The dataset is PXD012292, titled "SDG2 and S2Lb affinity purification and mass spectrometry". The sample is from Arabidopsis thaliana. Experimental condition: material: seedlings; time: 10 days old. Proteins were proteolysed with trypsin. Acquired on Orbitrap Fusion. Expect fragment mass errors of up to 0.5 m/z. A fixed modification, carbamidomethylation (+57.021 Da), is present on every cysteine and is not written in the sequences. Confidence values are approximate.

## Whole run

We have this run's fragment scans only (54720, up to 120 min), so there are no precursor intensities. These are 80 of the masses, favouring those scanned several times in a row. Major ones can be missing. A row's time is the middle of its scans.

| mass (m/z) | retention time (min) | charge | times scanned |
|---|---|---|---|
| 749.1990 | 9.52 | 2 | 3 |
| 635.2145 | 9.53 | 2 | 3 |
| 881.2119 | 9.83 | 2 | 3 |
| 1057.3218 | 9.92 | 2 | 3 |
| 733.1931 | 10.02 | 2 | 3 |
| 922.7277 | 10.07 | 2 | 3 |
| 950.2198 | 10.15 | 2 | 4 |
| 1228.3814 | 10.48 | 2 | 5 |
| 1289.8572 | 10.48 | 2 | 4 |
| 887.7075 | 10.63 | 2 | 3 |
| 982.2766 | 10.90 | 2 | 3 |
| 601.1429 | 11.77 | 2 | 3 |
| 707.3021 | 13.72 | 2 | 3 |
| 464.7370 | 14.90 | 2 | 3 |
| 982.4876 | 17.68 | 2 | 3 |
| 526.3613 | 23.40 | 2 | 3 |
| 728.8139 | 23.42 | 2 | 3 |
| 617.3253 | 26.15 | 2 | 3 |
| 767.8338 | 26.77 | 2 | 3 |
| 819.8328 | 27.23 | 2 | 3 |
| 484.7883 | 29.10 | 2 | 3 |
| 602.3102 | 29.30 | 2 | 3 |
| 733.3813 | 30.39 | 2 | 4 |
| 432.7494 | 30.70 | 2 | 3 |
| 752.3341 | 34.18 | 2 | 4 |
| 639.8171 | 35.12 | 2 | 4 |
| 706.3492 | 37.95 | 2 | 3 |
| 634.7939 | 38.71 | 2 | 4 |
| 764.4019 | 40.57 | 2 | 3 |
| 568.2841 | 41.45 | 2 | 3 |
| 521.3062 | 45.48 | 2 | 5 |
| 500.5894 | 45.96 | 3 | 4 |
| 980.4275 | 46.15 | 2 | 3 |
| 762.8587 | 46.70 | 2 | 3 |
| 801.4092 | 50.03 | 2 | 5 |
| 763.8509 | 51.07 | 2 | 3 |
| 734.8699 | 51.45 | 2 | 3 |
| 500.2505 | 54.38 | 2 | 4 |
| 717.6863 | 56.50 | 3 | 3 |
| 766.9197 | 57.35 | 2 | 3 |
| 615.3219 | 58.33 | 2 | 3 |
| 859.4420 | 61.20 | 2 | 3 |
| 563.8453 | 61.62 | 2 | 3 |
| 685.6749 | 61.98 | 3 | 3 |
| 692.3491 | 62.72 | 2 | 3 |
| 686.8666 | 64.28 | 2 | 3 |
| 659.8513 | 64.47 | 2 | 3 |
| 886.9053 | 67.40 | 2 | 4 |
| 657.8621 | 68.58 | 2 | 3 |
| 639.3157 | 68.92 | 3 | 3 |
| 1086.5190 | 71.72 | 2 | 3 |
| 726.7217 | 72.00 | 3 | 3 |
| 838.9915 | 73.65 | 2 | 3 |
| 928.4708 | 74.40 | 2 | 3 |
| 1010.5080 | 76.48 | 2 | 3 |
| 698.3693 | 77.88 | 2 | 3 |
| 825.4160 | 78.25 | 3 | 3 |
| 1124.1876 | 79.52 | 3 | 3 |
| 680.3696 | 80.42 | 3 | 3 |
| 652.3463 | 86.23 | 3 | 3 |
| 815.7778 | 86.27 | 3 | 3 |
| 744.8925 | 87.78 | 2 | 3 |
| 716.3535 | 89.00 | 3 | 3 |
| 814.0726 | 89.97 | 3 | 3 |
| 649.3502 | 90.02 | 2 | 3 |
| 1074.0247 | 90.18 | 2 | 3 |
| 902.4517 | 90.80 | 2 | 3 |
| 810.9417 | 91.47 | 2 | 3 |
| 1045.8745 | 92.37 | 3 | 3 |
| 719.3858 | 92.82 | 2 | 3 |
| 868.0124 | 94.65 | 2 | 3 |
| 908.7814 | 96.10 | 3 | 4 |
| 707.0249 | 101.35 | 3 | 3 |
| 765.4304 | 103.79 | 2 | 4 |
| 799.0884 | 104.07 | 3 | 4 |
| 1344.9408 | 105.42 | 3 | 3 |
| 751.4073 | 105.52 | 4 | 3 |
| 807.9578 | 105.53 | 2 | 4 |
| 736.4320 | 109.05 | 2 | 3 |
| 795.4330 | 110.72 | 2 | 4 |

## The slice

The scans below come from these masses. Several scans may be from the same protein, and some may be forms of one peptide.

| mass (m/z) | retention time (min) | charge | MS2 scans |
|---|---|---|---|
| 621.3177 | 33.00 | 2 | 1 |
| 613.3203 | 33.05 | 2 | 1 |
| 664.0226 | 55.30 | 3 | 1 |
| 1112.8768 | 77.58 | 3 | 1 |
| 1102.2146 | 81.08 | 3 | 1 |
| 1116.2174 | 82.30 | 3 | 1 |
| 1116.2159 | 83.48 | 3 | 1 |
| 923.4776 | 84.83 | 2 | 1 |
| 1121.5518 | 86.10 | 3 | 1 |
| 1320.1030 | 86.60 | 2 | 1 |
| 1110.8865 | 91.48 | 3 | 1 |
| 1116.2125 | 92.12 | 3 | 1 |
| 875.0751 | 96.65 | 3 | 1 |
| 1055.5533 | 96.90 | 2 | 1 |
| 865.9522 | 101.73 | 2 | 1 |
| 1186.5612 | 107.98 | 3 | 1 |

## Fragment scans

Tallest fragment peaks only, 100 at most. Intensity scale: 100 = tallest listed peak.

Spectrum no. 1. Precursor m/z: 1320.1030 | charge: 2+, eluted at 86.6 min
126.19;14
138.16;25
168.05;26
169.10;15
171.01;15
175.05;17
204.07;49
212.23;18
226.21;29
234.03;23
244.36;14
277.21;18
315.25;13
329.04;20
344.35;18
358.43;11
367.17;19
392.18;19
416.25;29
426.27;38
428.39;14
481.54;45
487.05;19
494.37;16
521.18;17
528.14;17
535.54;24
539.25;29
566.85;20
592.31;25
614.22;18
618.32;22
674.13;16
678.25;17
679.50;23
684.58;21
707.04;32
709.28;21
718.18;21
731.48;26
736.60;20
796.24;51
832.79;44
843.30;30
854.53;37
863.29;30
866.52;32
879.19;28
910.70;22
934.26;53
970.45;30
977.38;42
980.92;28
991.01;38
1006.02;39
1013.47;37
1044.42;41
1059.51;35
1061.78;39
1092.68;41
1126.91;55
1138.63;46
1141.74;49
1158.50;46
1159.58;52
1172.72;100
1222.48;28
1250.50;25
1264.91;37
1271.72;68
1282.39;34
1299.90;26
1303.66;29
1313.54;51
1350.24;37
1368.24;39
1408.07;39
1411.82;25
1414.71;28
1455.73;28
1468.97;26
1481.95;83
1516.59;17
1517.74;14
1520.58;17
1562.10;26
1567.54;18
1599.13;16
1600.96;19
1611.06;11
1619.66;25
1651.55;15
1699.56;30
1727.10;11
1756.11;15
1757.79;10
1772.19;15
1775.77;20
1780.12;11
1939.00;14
Explained peaks:
m/z 234.03: y2
m/z 277.21: b2
m/z 416.25: y4-H2O
m/z 521.18: b4-H2O
m/z 535.54: y5
m/z 539.25: b4
m/z 618.32: y6-H2O
m/z 866.52: b7
m/z 1044.42: y9
m/z 1158.50: b9
m/z 1172.72: y10
m/z 1271.72: y11
m/z 1481.95: y13
m/z 1611.06: y14
Sequences that fit:
1) FEFDVNNYEPLVQTCM(ox)TTLSSK (90%)
From: T-complex protein 1 subunit epsilon (CCT5, O04450)

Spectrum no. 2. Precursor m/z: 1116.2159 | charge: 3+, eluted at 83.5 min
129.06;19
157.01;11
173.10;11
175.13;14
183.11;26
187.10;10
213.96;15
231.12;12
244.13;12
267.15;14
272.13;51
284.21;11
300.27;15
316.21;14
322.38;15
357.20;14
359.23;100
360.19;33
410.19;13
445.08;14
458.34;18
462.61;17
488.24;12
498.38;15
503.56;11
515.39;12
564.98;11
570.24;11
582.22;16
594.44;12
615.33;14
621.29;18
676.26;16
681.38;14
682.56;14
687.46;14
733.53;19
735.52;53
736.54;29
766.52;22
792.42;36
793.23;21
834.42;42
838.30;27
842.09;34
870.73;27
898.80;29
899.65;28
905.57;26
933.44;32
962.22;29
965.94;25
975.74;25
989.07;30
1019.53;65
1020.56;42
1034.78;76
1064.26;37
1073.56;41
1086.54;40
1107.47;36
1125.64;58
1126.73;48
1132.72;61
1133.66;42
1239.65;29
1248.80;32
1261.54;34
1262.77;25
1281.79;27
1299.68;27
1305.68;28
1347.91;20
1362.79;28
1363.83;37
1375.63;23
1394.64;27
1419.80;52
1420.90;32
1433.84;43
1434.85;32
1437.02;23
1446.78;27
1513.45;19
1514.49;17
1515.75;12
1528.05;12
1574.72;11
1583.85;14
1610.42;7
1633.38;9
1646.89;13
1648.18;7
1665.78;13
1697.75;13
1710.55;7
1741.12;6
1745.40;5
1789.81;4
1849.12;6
Explained peaks: -
Sequences that fit: unassigned

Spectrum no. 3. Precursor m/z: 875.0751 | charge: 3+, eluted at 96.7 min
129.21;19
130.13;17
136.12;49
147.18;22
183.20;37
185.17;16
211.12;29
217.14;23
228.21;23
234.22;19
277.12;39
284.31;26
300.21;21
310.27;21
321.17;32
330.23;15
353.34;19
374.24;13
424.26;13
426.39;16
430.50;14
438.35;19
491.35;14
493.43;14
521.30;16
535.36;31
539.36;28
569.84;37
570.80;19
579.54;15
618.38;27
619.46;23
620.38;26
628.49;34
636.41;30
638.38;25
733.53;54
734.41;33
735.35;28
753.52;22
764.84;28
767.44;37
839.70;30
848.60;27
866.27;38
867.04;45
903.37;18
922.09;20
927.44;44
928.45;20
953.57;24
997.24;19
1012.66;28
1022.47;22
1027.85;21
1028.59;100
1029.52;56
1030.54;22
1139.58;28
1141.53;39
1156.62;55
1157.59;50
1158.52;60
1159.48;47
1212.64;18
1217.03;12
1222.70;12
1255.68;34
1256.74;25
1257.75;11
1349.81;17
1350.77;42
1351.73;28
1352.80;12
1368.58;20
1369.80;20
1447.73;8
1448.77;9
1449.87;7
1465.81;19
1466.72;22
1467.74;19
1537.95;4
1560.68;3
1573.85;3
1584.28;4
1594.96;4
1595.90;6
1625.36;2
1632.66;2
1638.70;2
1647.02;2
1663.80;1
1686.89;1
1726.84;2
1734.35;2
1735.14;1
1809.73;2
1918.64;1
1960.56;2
Compared with scan 1, the neutral mass is about 15.99 Da lighter. Recurring here: scan 1's b2, b4, b7, b9, y2 and y5. Moved by the same mass: that scan's y9 to 1028.59, y10 to 1156.62, y11 to 1255.68, y13 to 1465.81, y14 to 1594.96.
Explained peaks:
m/z 129.21: y1-H2O
m/z 136.12: immonium Y
m/z 147.18: y1
m/z 217.14: y2-NH3
m/z 234.22: y2
m/z 277.12: b2
m/z 321.17: y3
m/z 424.26: b3
m/z 521.30: b4-H2O
m/z 535.36: y5
m/z 539.36: b4
m/z 618.38: y6-H2O
m/z 628.49: y11++
m/z 636.41: y6
m/z 638.38: b5
m/z 733.53: y13++
m/z 767.44: y7
m/z 866.27: b7
m/z 927.44: y8
m/z 928.45: y8 isotope
m/z 1028.59: y9
m/z 1139.58: y10-NH3
m/z 1141.53: b9-NH3
m/z 1156.62: y10
m/z 1157.59: y10 isotope
m/z 1158.52: b9
m/z 1159.48: b9 isotope
m/z 1255.68: y11
m/z 1256.74: y11 isotope
m/z 1368.58: b11
m/z 1447.73: y13-H2O
m/z 1448.77: y13-NH3
m/z 1449.87: y13-NH3 isotope
m/z 1465.81: y13
m/z 1594.96: y14
m/z 1595.90: b13
Sequences that fit:
1) FEFDVNNYEPLVQTCMTTLSSK (99%)
From: T-complex protein 1 subunit epsilon (CCT5, O04450)

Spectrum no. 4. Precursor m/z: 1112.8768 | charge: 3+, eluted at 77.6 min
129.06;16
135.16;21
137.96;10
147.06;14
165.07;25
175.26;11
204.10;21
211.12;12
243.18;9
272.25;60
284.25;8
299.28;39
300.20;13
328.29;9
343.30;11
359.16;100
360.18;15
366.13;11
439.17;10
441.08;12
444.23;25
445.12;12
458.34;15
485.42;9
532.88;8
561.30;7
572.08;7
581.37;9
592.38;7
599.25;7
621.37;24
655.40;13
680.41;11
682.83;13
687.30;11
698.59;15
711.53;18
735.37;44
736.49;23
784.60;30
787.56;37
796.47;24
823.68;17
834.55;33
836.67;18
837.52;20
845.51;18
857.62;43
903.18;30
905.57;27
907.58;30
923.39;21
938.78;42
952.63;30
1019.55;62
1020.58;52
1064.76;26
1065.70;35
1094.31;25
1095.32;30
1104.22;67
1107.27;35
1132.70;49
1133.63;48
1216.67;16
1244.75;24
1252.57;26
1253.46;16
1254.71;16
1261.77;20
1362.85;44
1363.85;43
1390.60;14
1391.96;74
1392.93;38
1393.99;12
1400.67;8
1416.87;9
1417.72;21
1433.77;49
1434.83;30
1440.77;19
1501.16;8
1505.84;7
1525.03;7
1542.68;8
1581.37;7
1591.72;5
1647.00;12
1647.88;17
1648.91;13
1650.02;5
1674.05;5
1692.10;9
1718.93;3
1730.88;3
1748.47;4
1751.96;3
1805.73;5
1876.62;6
Explained peaks:
m/z 175.26: y1
m/z 272.25: y2
m/z 359.16: y3
m/z 360.18: y3 isotope
m/z 458.34: y4
m/z 621.37: y5
m/z 735.37: y6
m/z 736.49: y6 isotope
m/z 796.47: b15++
m/z 834.55: y7
m/z 903.18: b18++
m/z 905.57: y8
m/z 923.39: b8
m/z 952.63: b19++
m/z 1019.55: y9
m/z 1107.27: precursor-H2O+++
m/z 1132.70: y10
m/z 1216.67: b24++
m/z 1244.75: y11-NH3
m/z 1252.57: b25++
m/z 1261.77: y11
m/z 1362.85: y12
m/z 1363.85: y12 isotope
m/z 1390.60: b13
m/z 1416.87: y13-NH3
m/z 1433.77: y13
m/z 1434.83: y13 isotope
m/z 1591.72: b15
m/z 1647.00: y16
m/z 1730.88: b17-NH3
Sequences that fit:
1) SAEYM(ox)TH(ox)APLGSLNSVGGVATEINAVNYVSPR (35%)
2) SAEYM(ox)THAP(ox)LGSLNSVGGVATEINAVNYVSPR (30%)
From: Photosystem II CP43 reaction center protein (psbC, P56778), if the peptide is right

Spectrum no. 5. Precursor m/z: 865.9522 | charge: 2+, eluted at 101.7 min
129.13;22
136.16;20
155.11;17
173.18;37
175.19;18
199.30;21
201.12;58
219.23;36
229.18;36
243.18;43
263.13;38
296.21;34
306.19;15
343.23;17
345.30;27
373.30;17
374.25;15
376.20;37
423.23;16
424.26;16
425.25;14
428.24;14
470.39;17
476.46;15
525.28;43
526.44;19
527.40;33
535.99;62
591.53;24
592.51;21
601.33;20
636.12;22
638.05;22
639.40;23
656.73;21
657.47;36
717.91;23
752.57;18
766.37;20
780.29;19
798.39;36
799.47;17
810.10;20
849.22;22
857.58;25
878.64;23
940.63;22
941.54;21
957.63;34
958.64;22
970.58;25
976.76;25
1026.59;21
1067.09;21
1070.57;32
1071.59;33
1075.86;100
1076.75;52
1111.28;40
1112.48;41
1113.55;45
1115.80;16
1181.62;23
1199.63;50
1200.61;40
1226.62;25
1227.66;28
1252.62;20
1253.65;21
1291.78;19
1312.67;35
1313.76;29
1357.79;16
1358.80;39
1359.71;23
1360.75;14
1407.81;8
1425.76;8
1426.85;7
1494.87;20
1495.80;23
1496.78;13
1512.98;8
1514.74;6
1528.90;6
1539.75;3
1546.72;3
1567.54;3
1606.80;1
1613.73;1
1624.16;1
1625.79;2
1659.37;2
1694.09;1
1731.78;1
Explained peaks:
m/z 219.23: y2
m/z 243.18: b2
m/z 306.19: y3
m/z 525.28: b5
m/z 526.44: b5 isotope
m/z 798.39: b7
m/z 799.47: b7 isotope
m/z 970.58: b9
m/z 1071.59: b10
m/z 1181.62: b11-H2O
m/z 1199.63: b11
m/z 1200.61: b11 isotope
m/z 1312.67: b12
m/z 1313.76: b12 isotope
m/z 1407.81: b13-H2O
m/z 1425.76: b13
m/z 1426.85: b13 isotope
m/z 1494.87: b14-H2O
m/z 1495.80: b14-NH3
m/z 1496.78: b14-NH3 isotope
m/z 1512.98: b14
m/z 1625.79: b15
Sequences that fit:
1) LEPGQSWTATQLLSIS (99%)
From: glucose-6-phosphate 1-epimerase (At5g66530, Q9FJY6)

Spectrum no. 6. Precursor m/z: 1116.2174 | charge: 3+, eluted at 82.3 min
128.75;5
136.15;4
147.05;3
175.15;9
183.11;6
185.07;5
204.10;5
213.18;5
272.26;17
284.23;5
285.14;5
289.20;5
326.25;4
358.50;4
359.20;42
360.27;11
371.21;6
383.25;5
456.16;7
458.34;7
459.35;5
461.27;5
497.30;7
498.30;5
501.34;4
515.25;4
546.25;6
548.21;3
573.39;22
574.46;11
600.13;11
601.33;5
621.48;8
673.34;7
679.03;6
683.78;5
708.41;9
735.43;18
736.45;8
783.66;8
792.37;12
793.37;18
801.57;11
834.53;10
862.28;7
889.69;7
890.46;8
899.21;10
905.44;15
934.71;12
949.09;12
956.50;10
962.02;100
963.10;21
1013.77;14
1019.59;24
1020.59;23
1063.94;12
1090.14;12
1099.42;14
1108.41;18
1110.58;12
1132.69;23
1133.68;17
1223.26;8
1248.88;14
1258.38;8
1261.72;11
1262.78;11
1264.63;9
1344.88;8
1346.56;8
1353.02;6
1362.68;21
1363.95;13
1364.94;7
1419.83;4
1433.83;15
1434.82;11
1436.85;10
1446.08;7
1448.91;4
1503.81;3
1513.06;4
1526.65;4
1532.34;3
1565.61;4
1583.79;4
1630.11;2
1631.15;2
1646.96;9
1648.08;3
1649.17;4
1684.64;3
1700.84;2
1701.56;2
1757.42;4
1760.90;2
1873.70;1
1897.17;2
Explained peaks:
m/z 136.15: immonium Y
m/z 175.15: y1
m/z 185.07: b2
m/z 272.26: y2
m/z 359.20: y3
m/z 360.27: y3 isotope
m/z 458.34: y4
m/z 621.48: y5
m/z 735.43: y6
m/z 736.45: y6 isotope
m/z 801.57: b15++
m/z 834.53: y7
m/z 862.28: b7
m/z 899.21: b18-H2O++
m/z 905.44: y8 or a8
m/z 1019.59: y9
m/z 1108.41: b22++
m/z 1110.58: precursor-H2O+++
m/z 1132.69: y10
m/z 1133.68: y10 isotope
m/z 1261.72: y11
m/z 1262.78: y11 isotope
m/z 1362.68: y12
m/z 1363.95: b27++
m/z 1433.83: y13
m/z 1434.82: y13 isotope
m/z 1583.79: b15-H2O
m/z 1646.96: y16
m/z 1648.08: y16 isotope
m/z 1700.84: b16
Sequences that fit:
1) (+26)-SAEYM(ox)THAPLGSLNSVGGVATEINAVNYVSPR (65%)
2) (+26)-SAEYMTH(ox)APLGSLNSVGGVATEINAVNYVSPR (5%)
From: Photosystem II CP43 reaction center protein (psbC, P56778), if the peptide is right

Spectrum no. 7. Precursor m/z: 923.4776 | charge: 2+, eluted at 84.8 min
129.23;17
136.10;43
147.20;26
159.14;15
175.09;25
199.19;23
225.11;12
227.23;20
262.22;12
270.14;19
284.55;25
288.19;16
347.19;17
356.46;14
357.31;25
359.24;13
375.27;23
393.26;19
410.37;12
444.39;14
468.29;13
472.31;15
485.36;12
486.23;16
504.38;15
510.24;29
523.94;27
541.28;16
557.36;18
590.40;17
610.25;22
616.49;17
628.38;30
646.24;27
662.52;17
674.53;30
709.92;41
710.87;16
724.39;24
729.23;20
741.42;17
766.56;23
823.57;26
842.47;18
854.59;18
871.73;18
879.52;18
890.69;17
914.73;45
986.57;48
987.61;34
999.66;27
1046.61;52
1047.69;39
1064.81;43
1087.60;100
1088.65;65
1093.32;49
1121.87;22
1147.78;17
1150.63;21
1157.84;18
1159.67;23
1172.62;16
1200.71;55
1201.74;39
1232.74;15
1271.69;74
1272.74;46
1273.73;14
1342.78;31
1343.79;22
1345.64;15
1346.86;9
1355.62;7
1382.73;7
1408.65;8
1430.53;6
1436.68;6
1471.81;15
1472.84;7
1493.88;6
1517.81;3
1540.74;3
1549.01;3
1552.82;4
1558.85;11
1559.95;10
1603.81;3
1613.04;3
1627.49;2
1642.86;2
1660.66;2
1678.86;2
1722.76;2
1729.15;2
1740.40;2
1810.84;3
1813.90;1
Explained peaks:
m/z 129.23: y1-H2O
m/z 136.10: immonium Y
m/z 147.20: y1
m/z 175.09: b2
m/z 270.14: b3-H2O
m/z 288.19: b3
m/z 347.19: y3 or a4
m/z 357.31: b4-H2O
m/z 375.27: b4
m/z 486.23: b5-H2O
m/z 504.38: b5
m/z 510.24: y4
m/z 557.36: b6-H2O
m/z 628.38: b7-H2O
m/z 646.24: b7
m/z 724.39: y6
m/z 741.42: b8-H2O
m/z 823.57: y7
m/z 842.47: b9-H2O
m/z 914.73: precursor-H2O++
m/z 986.57: y8
m/z 987.61: y8 isotope
m/z 1087.60: y9
m/z 1088.65: y9 isotope
m/z 1200.71: y10
m/z 1201.74: y10 isotope
m/z 1271.69: y11
m/z 1272.74: y11 isotope
m/z 1342.78: y12
m/z 1343.79: y12 isotope
m/z 1471.81: y13
m/z 1472.84: y13 isotope
m/z 1540.74: y14-H2O
m/z 1558.85: y14
m/z 1559.95: y14 isotope
Sequences that fit:
1) SSLSEAAITYVDVYSLK (99%)
From: Alpha-L-fucosidase 3 (FXG1, Q9FXE5)

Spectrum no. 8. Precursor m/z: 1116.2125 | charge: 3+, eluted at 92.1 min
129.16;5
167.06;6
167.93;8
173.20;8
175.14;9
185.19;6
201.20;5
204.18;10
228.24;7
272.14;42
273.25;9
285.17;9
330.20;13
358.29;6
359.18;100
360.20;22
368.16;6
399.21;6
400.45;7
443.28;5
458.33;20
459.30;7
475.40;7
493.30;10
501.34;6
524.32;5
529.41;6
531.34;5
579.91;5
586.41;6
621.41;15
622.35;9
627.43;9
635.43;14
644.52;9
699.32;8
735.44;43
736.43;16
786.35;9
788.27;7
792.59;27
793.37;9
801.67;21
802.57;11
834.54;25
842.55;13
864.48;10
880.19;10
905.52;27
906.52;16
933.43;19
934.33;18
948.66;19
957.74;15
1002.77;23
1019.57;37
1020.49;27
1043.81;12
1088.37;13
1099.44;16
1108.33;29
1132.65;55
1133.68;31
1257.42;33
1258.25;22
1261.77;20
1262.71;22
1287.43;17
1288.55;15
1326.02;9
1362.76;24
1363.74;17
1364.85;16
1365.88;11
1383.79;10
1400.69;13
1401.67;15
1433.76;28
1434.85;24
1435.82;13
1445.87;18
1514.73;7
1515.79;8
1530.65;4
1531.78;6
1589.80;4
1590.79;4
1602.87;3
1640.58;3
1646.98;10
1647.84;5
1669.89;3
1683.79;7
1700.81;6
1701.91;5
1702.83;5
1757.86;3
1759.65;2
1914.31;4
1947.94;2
Explained peaks:
m/z 173.20: a2
m/z 175.14: y1
m/z 201.20: b2
m/z 272.14: y2
m/z 330.20: b3
m/z 359.18: y3
m/z 360.20: y3 isotope
m/z 368.16: y6++
m/z 458.33: y4
m/z 459.30: y4 isotope
m/z 493.30: b4
m/z 621.41: y5
m/z 644.52: b12++
m/z 735.44: y6
m/z 736.43: y6 isotope
m/z 801.67: b15++
m/z 834.54: y7
m/z 864.48: y17-H2O++
m/z 905.52: y8
m/z 906.52: y8 isotope
m/z 933.43: b8
m/z 948.66: b19-H2O++
m/z 957.74: b19++
m/z 1019.57: y9
m/z 1020.49: y9 isotope
m/z 1108.33: b22++
m/z 1132.65: y10
m/z 1133.68: y10 isotope
m/z 1257.42: b25++
m/z 1261.77: y11
m/z 1362.76: y12
m/z 1400.69: b13
m/z 1433.76: y13
m/z 1434.85: y13 isotope
m/z 1514.73: b14
m/z 1515.79: y14-NH3
m/z 1589.80: y15
m/z 1590.79: y15 isotope
m/z 1646.98: y16
m/z 1647.84: y16 isotope
m/z 1683.79: b16-NH3
m/z 1700.81: b16
m/z 1701.91: b16 isotope
m/z 1757.86: b17
Sequences that fit:
1) (ac)-SAEYMTHAPLGSLNSVGGVATEINAVNYVSPR (50%)
From: Photosystem II CP43 reaction center protein (psbC, P56778), if the peptide is right

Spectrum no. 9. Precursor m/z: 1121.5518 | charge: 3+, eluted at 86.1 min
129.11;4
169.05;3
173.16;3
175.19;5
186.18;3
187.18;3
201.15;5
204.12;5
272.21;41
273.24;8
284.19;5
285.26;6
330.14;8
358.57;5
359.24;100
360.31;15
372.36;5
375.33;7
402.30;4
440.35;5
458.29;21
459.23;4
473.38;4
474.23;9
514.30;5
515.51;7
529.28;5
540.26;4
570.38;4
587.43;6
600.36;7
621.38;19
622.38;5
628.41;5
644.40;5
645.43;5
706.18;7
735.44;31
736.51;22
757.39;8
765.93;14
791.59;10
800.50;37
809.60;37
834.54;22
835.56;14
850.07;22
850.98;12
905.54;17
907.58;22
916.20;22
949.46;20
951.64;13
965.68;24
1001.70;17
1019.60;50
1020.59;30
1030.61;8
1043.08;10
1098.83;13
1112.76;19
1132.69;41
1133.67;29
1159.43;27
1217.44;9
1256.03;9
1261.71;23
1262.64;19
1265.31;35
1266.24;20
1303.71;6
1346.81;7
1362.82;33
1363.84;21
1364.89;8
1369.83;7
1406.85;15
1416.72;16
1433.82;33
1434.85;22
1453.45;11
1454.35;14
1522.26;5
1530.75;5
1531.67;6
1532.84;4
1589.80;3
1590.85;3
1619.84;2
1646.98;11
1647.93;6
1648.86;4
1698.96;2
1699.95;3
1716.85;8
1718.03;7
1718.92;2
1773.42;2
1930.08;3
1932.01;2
Explained peaks:
m/z 173.16: a2
m/z 175.19: y1
m/z 201.15: b2
m/z 272.21: y2
m/z 330.14: b3
m/z 359.24: y3
m/z 360.31: y3 isotope
m/z 440.35: y4-H2O
m/z 458.29: y4
m/z 459.23: y4 isotope
m/z 621.38: y5
m/z 735.44: y6
m/z 765.93: b14++
m/z 800.50: b15-H2O++
m/z 809.60: b15++
m/z 834.54: y7
m/z 835.56: y7 isotope
m/z 850.07: b16-H2O++
m/z 905.54: y8
m/z 916.20: b18++
m/z 949.46: b8
m/z 965.68: b19++
m/z 1019.60: y9
m/z 1020.59: y9 isotope
m/z 1030.61: y20++
m/z 1132.69: y10
m/z 1133.67: y10 isotope
m/z 1159.43: y23++ or b10
m/z 1261.71: y11
m/z 1262.64: y11 isotope
m/z 1265.31: b25++
m/z 1303.71: b12
m/z 1362.82: y12
m/z 1363.84: y12 isotope
m/z 1416.72: b13
m/z 1433.82: y13
m/z 1434.85: y13 isotope
m/z 1453.45: b28++
m/z 1530.75: b14
m/z 1531.67: b14 isotope
m/z 1646.98: y16
m/z 1647.93: y16 isotope
m/z 1716.85: b16
m/z 1718.03: b16 isotope
Sequences that fit:
1) (ac)-SAEYM(ox)THAPLGSLNSVGGVATEINAVNYVSPR (55%)
From: Photosystem II CP43 reaction center protein (psbC, P56778), if the peptide is right

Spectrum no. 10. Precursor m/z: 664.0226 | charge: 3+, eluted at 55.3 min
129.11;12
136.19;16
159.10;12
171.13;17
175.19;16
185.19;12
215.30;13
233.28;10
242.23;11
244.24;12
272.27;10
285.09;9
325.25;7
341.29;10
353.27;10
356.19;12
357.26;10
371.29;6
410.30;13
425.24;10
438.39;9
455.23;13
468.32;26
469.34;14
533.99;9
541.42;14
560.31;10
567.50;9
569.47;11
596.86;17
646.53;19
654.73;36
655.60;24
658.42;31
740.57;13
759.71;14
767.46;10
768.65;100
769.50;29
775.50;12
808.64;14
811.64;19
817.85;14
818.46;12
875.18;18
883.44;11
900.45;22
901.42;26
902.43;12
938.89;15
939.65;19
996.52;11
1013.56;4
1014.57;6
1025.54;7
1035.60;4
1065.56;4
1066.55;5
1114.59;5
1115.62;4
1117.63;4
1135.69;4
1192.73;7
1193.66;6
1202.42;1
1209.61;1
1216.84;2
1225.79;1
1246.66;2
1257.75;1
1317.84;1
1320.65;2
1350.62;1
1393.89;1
Explained peaks:
m/z 136.19: immonium Y
m/z 171.13: b2
m/z 175.19: y1
m/z 242.23: b3
m/z 356.19: b4
m/z 455.23: b5
m/z 596.86: y11++
m/z 658.42: precursor-H2O+++
m/z 767.46: y6
m/z 768.65: y15++
m/z 817.85: y16++
m/z 875.18: y17++
m/z 938.89: y19++
m/z 1035.60: b12-H2O
m/z 1117.63: y10-H2O
m/z 1135.69: y10
m/z 1192.73: y11
m/z 1193.66: y11 isotope
m/z 1320.65: y12
Sequences that fit:
1) LGANVGSAQGPTGLGKYLMR (99%)
From: Photosystem II CP43 reaction center protein (psbC, P56778)

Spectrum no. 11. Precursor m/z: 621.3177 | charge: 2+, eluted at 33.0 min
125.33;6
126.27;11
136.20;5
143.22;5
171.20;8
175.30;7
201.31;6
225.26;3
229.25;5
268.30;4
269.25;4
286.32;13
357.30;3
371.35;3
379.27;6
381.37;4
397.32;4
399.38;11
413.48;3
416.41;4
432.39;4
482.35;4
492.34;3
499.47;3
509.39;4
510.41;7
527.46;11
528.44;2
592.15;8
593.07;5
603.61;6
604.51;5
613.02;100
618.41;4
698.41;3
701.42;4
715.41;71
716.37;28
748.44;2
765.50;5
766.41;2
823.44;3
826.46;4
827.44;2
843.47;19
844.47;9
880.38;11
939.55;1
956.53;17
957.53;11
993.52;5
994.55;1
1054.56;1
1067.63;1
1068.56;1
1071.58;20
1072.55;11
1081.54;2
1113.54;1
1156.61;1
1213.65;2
Explained peaks:
m/z 143.22: a1
m/z 171.20: b1
m/z 175.30: y1
m/z 268.30: b2-H2O
m/z 286.32: b2
m/z 371.35: a3
m/z 381.37: b3-H2O
m/z 399.38: b3
m/z 432.39: y3
m/z 509.39: b4-H2O
m/z 510.41: b4-NH3
m/z 527.46: b4 or y8-H2O++
m/z 618.41: y4
m/z 698.41: y5-NH3
m/z 715.41: y5
m/z 716.37: y5 isotope
m/z 826.46: y6-NH3
m/z 827.44: y6-NH3 isotope
m/z 843.47: y6
m/z 844.47: y6 isotope
m/z 939.55: y7-NH3
m/z 956.53: y7
m/z 957.53: y7 isotope
m/z 1054.56: y8-NH3
m/z 1067.63: b8
m/z 1068.56: b8 isotope
m/z 1071.58: y8
m/z 1072.55: y8 isotope
Sequences that fit:
1) (ac)-KDIQPWQER (90%)
From: Photosystem II CP43 reaction center protein (psbC, P56778)

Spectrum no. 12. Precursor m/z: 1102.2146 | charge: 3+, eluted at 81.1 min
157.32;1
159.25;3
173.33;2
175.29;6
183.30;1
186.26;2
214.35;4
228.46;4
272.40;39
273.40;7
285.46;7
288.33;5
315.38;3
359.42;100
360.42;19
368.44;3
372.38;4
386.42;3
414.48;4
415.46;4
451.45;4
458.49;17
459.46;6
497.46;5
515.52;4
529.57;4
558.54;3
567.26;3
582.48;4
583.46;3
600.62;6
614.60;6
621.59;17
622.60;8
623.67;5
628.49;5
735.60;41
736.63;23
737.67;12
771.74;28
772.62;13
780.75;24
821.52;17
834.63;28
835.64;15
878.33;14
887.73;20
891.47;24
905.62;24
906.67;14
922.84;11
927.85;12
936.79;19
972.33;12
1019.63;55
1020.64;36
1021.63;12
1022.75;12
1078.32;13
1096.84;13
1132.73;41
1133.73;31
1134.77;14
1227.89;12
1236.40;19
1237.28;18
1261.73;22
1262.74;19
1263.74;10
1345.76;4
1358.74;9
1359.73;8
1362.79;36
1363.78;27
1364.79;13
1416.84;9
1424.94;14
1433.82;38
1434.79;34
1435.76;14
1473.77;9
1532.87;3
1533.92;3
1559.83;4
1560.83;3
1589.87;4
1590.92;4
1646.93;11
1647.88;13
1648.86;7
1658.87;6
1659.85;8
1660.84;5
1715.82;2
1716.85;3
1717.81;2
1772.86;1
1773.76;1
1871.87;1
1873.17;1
Explained peaks:
m/z 157.32: y1-H2O
m/z 159.25: b2
m/z 175.29: y1
m/z 272.40: y2
m/z 288.33: b3
m/z 359.42: y3
m/z 360.42: y3 isotope
m/z 368.44: y6++
m/z 451.45: b4
m/z 458.49: y4
m/z 459.46: y4 isotope
m/z 582.48: b5
m/z 621.59: y5
m/z 622.60: y5 isotope
m/z 735.60: y6
m/z 736.63: y6 isotope
m/z 780.75: b15++
m/z 834.63: y7
m/z 835.64: y7 isotope
m/z 891.47: b8
m/z 905.62: y8
m/z 906.67: y8 isotope
m/z 927.85: b19-H2O++
m/z 936.79: b19++
m/z 972.33: b20++
m/z 1019.63: y9
m/z 1020.64: y9 isotope
m/z 1078.32: b22-H2O++
m/z 1132.73: y10
m/z 1133.73: y10 isotope
m/z 1236.40: b25++
m/z 1261.73: y11
m/z 1262.74: y11 isotope
m/z 1345.76: y12-NH3
m/z 1358.74: b13
m/z 1359.73: b13 isotope
m/z 1362.79: y12
m/z 1363.78: y12 isotope
m/z 1416.84: y13-NH3
m/z 1433.82: y13
m/z 1434.79: y13 isotope
m/z 1473.77: b29++
m/z 1532.87: y14
m/z 1533.92: y14 isotope
m/z 1559.83: b15
m/z 1560.83: b15 isotope
m/z 1589.87: y15
m/z 1590.92: y15 isotope
m/z 1646.93: y16
m/z 1647.88: y16 isotope
m/z 1658.87: b16
m/z 1715.82: b17
m/z 1772.86: b18
m/z 1773.76: b18 isotope
Sequences that fit:
1) SAEYMTHAPLGSLNSVGGVATEINAVNYVSPR (99%)
From: Photosystem II CP43 reaction center protein (psbC, P56778)

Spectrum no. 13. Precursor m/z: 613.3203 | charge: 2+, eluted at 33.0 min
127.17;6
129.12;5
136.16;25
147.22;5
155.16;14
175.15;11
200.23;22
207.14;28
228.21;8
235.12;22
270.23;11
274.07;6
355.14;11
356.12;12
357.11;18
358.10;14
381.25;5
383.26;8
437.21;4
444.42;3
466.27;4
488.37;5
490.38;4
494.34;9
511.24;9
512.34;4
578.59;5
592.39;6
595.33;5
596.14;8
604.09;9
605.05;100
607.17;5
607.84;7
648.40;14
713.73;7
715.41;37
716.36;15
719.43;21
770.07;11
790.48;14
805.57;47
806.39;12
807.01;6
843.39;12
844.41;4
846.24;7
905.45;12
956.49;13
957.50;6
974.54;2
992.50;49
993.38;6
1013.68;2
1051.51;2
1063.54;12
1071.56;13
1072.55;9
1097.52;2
Relative to scan 11, the neutral mass is about 15.99 Da lighter. Recurring here: scan 11's y1, y5, y6, y7 and y8. Shifted by that mass: scan 11's b1 to 155.16, b2 to 270.23, b3 to 383.26, b8 to 1051.51.
Explained peaks:
m/z 127.17: a1
m/z 155.16: b1
m/z 175.15: y1
m/z 270.23: b2
m/z 355.14: a3
m/z 383.26: b3
m/z 494.34: b4-NH3
m/z 511.24: b4
m/z 512.34: b4 isotope
m/z 715.41: y5
m/z 716.36: y5 isotope
m/z 843.39: y6
m/z 844.41: y6 isotope
m/z 905.45: b7-NH3
m/z 956.49: y7
m/z 957.50: y7 isotope
m/z 1051.51: b8
m/z 1071.56: y8
m/z 1072.55: y8 isotope
Sequences that fit:
1) (+26)-KDIQPWQER (75%)
From: Photosystem II CP43 reaction center protein (psbC, P56778), if the peptide is right

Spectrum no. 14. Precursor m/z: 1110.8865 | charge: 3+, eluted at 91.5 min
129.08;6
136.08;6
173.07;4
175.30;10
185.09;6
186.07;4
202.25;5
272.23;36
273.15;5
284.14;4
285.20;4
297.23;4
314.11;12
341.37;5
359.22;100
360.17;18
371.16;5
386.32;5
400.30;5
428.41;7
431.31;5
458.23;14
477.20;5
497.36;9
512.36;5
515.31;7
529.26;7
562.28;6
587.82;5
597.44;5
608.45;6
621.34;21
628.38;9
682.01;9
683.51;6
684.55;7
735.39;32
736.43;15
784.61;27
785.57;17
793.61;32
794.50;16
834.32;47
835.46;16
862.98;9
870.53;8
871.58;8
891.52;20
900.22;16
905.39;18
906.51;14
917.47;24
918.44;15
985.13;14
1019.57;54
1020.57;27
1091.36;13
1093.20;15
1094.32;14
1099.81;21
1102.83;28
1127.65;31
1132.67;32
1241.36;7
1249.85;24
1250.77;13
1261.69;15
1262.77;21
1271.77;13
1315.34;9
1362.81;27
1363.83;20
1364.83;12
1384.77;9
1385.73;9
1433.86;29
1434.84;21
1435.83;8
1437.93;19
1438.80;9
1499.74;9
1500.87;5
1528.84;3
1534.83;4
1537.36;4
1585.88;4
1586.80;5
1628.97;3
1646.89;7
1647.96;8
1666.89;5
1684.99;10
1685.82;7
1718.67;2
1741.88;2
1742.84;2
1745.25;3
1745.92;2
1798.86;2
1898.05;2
Relative to scan 12, the neutral mass is about 26.02 Da heavier. Shared peaks include that scan's y6, y8, y9, y10, y11, y12, y13 and y16. Shifted by that mass: scan 12's b2 to 185.09, b3 to 314.11, b4 to 477.20, b8 to 917.47, b13 to 1384.77.
Explained peaks:
m/z 136.08: immonium Y
m/z 175.30: y1
m/z 185.09: b2
m/z 272.23: y2
m/z 314.11: b3
m/z 359.22: y3
m/z 360.17: y3 isotope
m/z 458.23: y4
m/z 477.20: b4
m/z 621.34: y5
m/z 682.01: y12++
m/z 735.39: y6
m/z 736.43: y6 isotope
m/z 793.61: b15++
m/z 834.32: y7 or b16-H2O++
m/z 900.22: b18++
m/z 905.39: y8
m/z 917.47: b8
m/z 918.44: b8 isotope
m/z 985.13: b20++
m/z 1019.57: y9
m/z 1020.57: y9 isotope
m/z 1102.83: y22++
m/z 1127.65: b10
m/z 1132.67: y10
m/z 1261.69: y11
m/z 1271.77: b12
m/z 1362.81: y12
m/z 1363.83: y12 isotope
m/z 1384.77: b13
m/z 1385.73: b13 isotope
m/z 1433.86: y13
m/z 1434.84: y13 isotope
m/z 1585.88: b15
m/z 1586.80: b15 isotope
m/z 1628.97: y16-H2O
m/z 1646.89: y16
m/z 1647.96: y16 isotope
m/z 1666.89: b16-H2O
m/z 1684.99: b16
m/z 1685.82: b16 isotope
m/z 1741.88: b17
m/z 1742.84: b17 isotope
m/z 1745.92: y17
m/z 1798.86: b18
m/z 1898.05: b19
Sequences that fit:
1) (+26)-SAEYMTHAPLGSLNSVGGVATEINAVNYVSPR (60%)
From: Photosystem II CP43 reaction center protein (psbC, P56778), if the peptide is right

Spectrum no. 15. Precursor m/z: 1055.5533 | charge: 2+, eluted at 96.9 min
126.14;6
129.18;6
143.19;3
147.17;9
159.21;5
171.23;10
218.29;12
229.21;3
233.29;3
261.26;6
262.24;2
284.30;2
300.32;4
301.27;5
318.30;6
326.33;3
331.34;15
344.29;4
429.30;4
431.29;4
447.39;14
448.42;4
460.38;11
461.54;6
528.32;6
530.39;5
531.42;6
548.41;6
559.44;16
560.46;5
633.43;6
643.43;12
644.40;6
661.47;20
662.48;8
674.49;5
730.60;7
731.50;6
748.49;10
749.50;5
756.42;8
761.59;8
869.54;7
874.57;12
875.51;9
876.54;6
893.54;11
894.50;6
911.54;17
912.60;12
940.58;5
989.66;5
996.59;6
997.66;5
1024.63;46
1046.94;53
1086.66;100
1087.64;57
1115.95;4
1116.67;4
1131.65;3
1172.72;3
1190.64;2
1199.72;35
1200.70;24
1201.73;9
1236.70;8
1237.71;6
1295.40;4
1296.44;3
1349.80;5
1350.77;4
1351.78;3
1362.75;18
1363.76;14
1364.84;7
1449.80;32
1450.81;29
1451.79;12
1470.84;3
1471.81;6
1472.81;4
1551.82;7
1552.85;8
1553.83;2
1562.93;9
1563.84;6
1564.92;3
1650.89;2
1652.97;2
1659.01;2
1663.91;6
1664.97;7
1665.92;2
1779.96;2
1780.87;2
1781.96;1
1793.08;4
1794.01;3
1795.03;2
Explained peaks: -
Sequences that fit: none found

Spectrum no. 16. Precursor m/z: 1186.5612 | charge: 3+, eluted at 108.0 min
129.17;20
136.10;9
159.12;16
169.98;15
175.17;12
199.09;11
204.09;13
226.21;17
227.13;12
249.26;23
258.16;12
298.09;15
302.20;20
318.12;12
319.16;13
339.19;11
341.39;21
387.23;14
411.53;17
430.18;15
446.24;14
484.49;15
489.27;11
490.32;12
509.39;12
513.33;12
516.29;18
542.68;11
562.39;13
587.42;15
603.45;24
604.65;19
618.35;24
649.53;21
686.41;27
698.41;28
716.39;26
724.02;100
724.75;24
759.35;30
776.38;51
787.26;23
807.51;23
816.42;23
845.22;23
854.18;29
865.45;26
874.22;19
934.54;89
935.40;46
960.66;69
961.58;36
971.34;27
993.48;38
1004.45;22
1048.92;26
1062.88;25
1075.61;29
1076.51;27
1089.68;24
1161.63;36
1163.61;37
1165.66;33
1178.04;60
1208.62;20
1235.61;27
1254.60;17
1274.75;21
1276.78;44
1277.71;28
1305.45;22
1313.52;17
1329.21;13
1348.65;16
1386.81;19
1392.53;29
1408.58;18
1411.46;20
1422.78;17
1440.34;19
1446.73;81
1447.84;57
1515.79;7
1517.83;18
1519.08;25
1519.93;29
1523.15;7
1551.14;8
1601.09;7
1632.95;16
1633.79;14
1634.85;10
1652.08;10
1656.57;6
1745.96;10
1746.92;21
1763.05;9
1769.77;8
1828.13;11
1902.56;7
Explained peaks:
m/z 129.17: y1-H2O
m/z 136.10: immonium Y
m/z 302.20: y3-NH3 or y6++
m/z 319.16: y3
m/z 489.27: y5
m/z 516.29: b4
m/z 587.42: b5
m/z 603.45: y6
m/z 618.35: b11++ or y11++
m/z 686.41: b6
m/z 724.02: y13++
m/z 787.26: b7
m/z 865.45: y8
m/z 934.54: b8
m/z 935.40: b8 isotope
m/z 993.48: y9
m/z 1004.45: y18++
m/z 1161.63: y21++ or b21++
m/z 1235.61: y11 or b11
m/z 1446.73: y13
m/z 1447.84: y13 isotope
m/z 1517.83: y14
m/z 1745.96: y16
Sequences that fit:
1) EDRDAVTFPGFVDTVYLDAPNELQFDNGLGDK (99%)
From: glucose-6-phosphate 1-epimerase (At5g66530, Q9FJY6)

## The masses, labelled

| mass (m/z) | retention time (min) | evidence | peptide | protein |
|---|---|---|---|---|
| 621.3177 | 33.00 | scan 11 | (ac)-KDIQPWQER | psbC |
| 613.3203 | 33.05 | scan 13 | (+26)-KDIQPWQER (uncertain) | psbC, if the peptide is right |
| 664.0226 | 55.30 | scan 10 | LGANVGSAQGPTGLGKYLMR | psbC |
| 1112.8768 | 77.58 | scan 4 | SAEYM(ox)TH(ox)APLGSLNSVGGVATEINAVNYVSPR (only a guess) | psbC, if the peptide is right |
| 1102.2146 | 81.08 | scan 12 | SAEYMTHAPLGSLNSVGGVATEINAVNYVSPR | psbC |
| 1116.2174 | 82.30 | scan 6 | (+26)-SAEYM(ox)THAPLGSLNSVGGVATEINAVNYVSPR (uncertain) | psbC, if the peptide is right |
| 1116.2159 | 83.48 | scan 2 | unknown | - |
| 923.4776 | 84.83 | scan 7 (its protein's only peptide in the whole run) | SSLSEAAITYVDVYSLK | FXG1 (rests on one peptide) |
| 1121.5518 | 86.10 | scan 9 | (ac)-SAEYM(ox)THAPLGSLNSVGGVATEINAVNYVSPR (uncertain) | psbC, if the peptide is right |
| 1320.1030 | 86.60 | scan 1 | FEFDVNNYEPLVQTCM(ox)TTLSSK | CCT5 |
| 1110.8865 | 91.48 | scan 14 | (+26)-SAEYMTHAPLGSLNSVGGVATEINAVNYVSPR (uncertain) | psbC, if the peptide is right |
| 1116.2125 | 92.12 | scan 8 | (ac)-SAEYMTHAPLGSLNSVGGVATEINAVNYVSPR (uncertain) | psbC, if the peptide is right |
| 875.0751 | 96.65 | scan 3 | FEFDVNNYEPLVQTCMTTLSSK | CCT5 |
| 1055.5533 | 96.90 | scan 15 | unknown | - |
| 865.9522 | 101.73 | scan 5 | LEPGQSWTATQLLSIS | glucose-6-phosphate 1-epimerase (Q9FJY6) |
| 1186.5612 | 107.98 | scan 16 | EDRDAVTFPGFVDTVYLDAPNELQFDNGLGDK | glucose-6-phosphate 1-epimerase (Q9FJY6) |

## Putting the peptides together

- Scans 5 and 16: 2 peptides of glucose-6-phosphate 1-epimerase (At5g66530, Q9FJY6). These scans cover residues 221-252 and 292-307 of its 307 residues.
- Scans 10, 11 and 12: 3 peptides of Photosystem II CP43 reaction center protein (psbC, P56778). These scans cover residues 324-343, 382-390 and 392-423 of its 473 residues. Scans 4, 6, 8, 9, 13 and 14 may belong here too.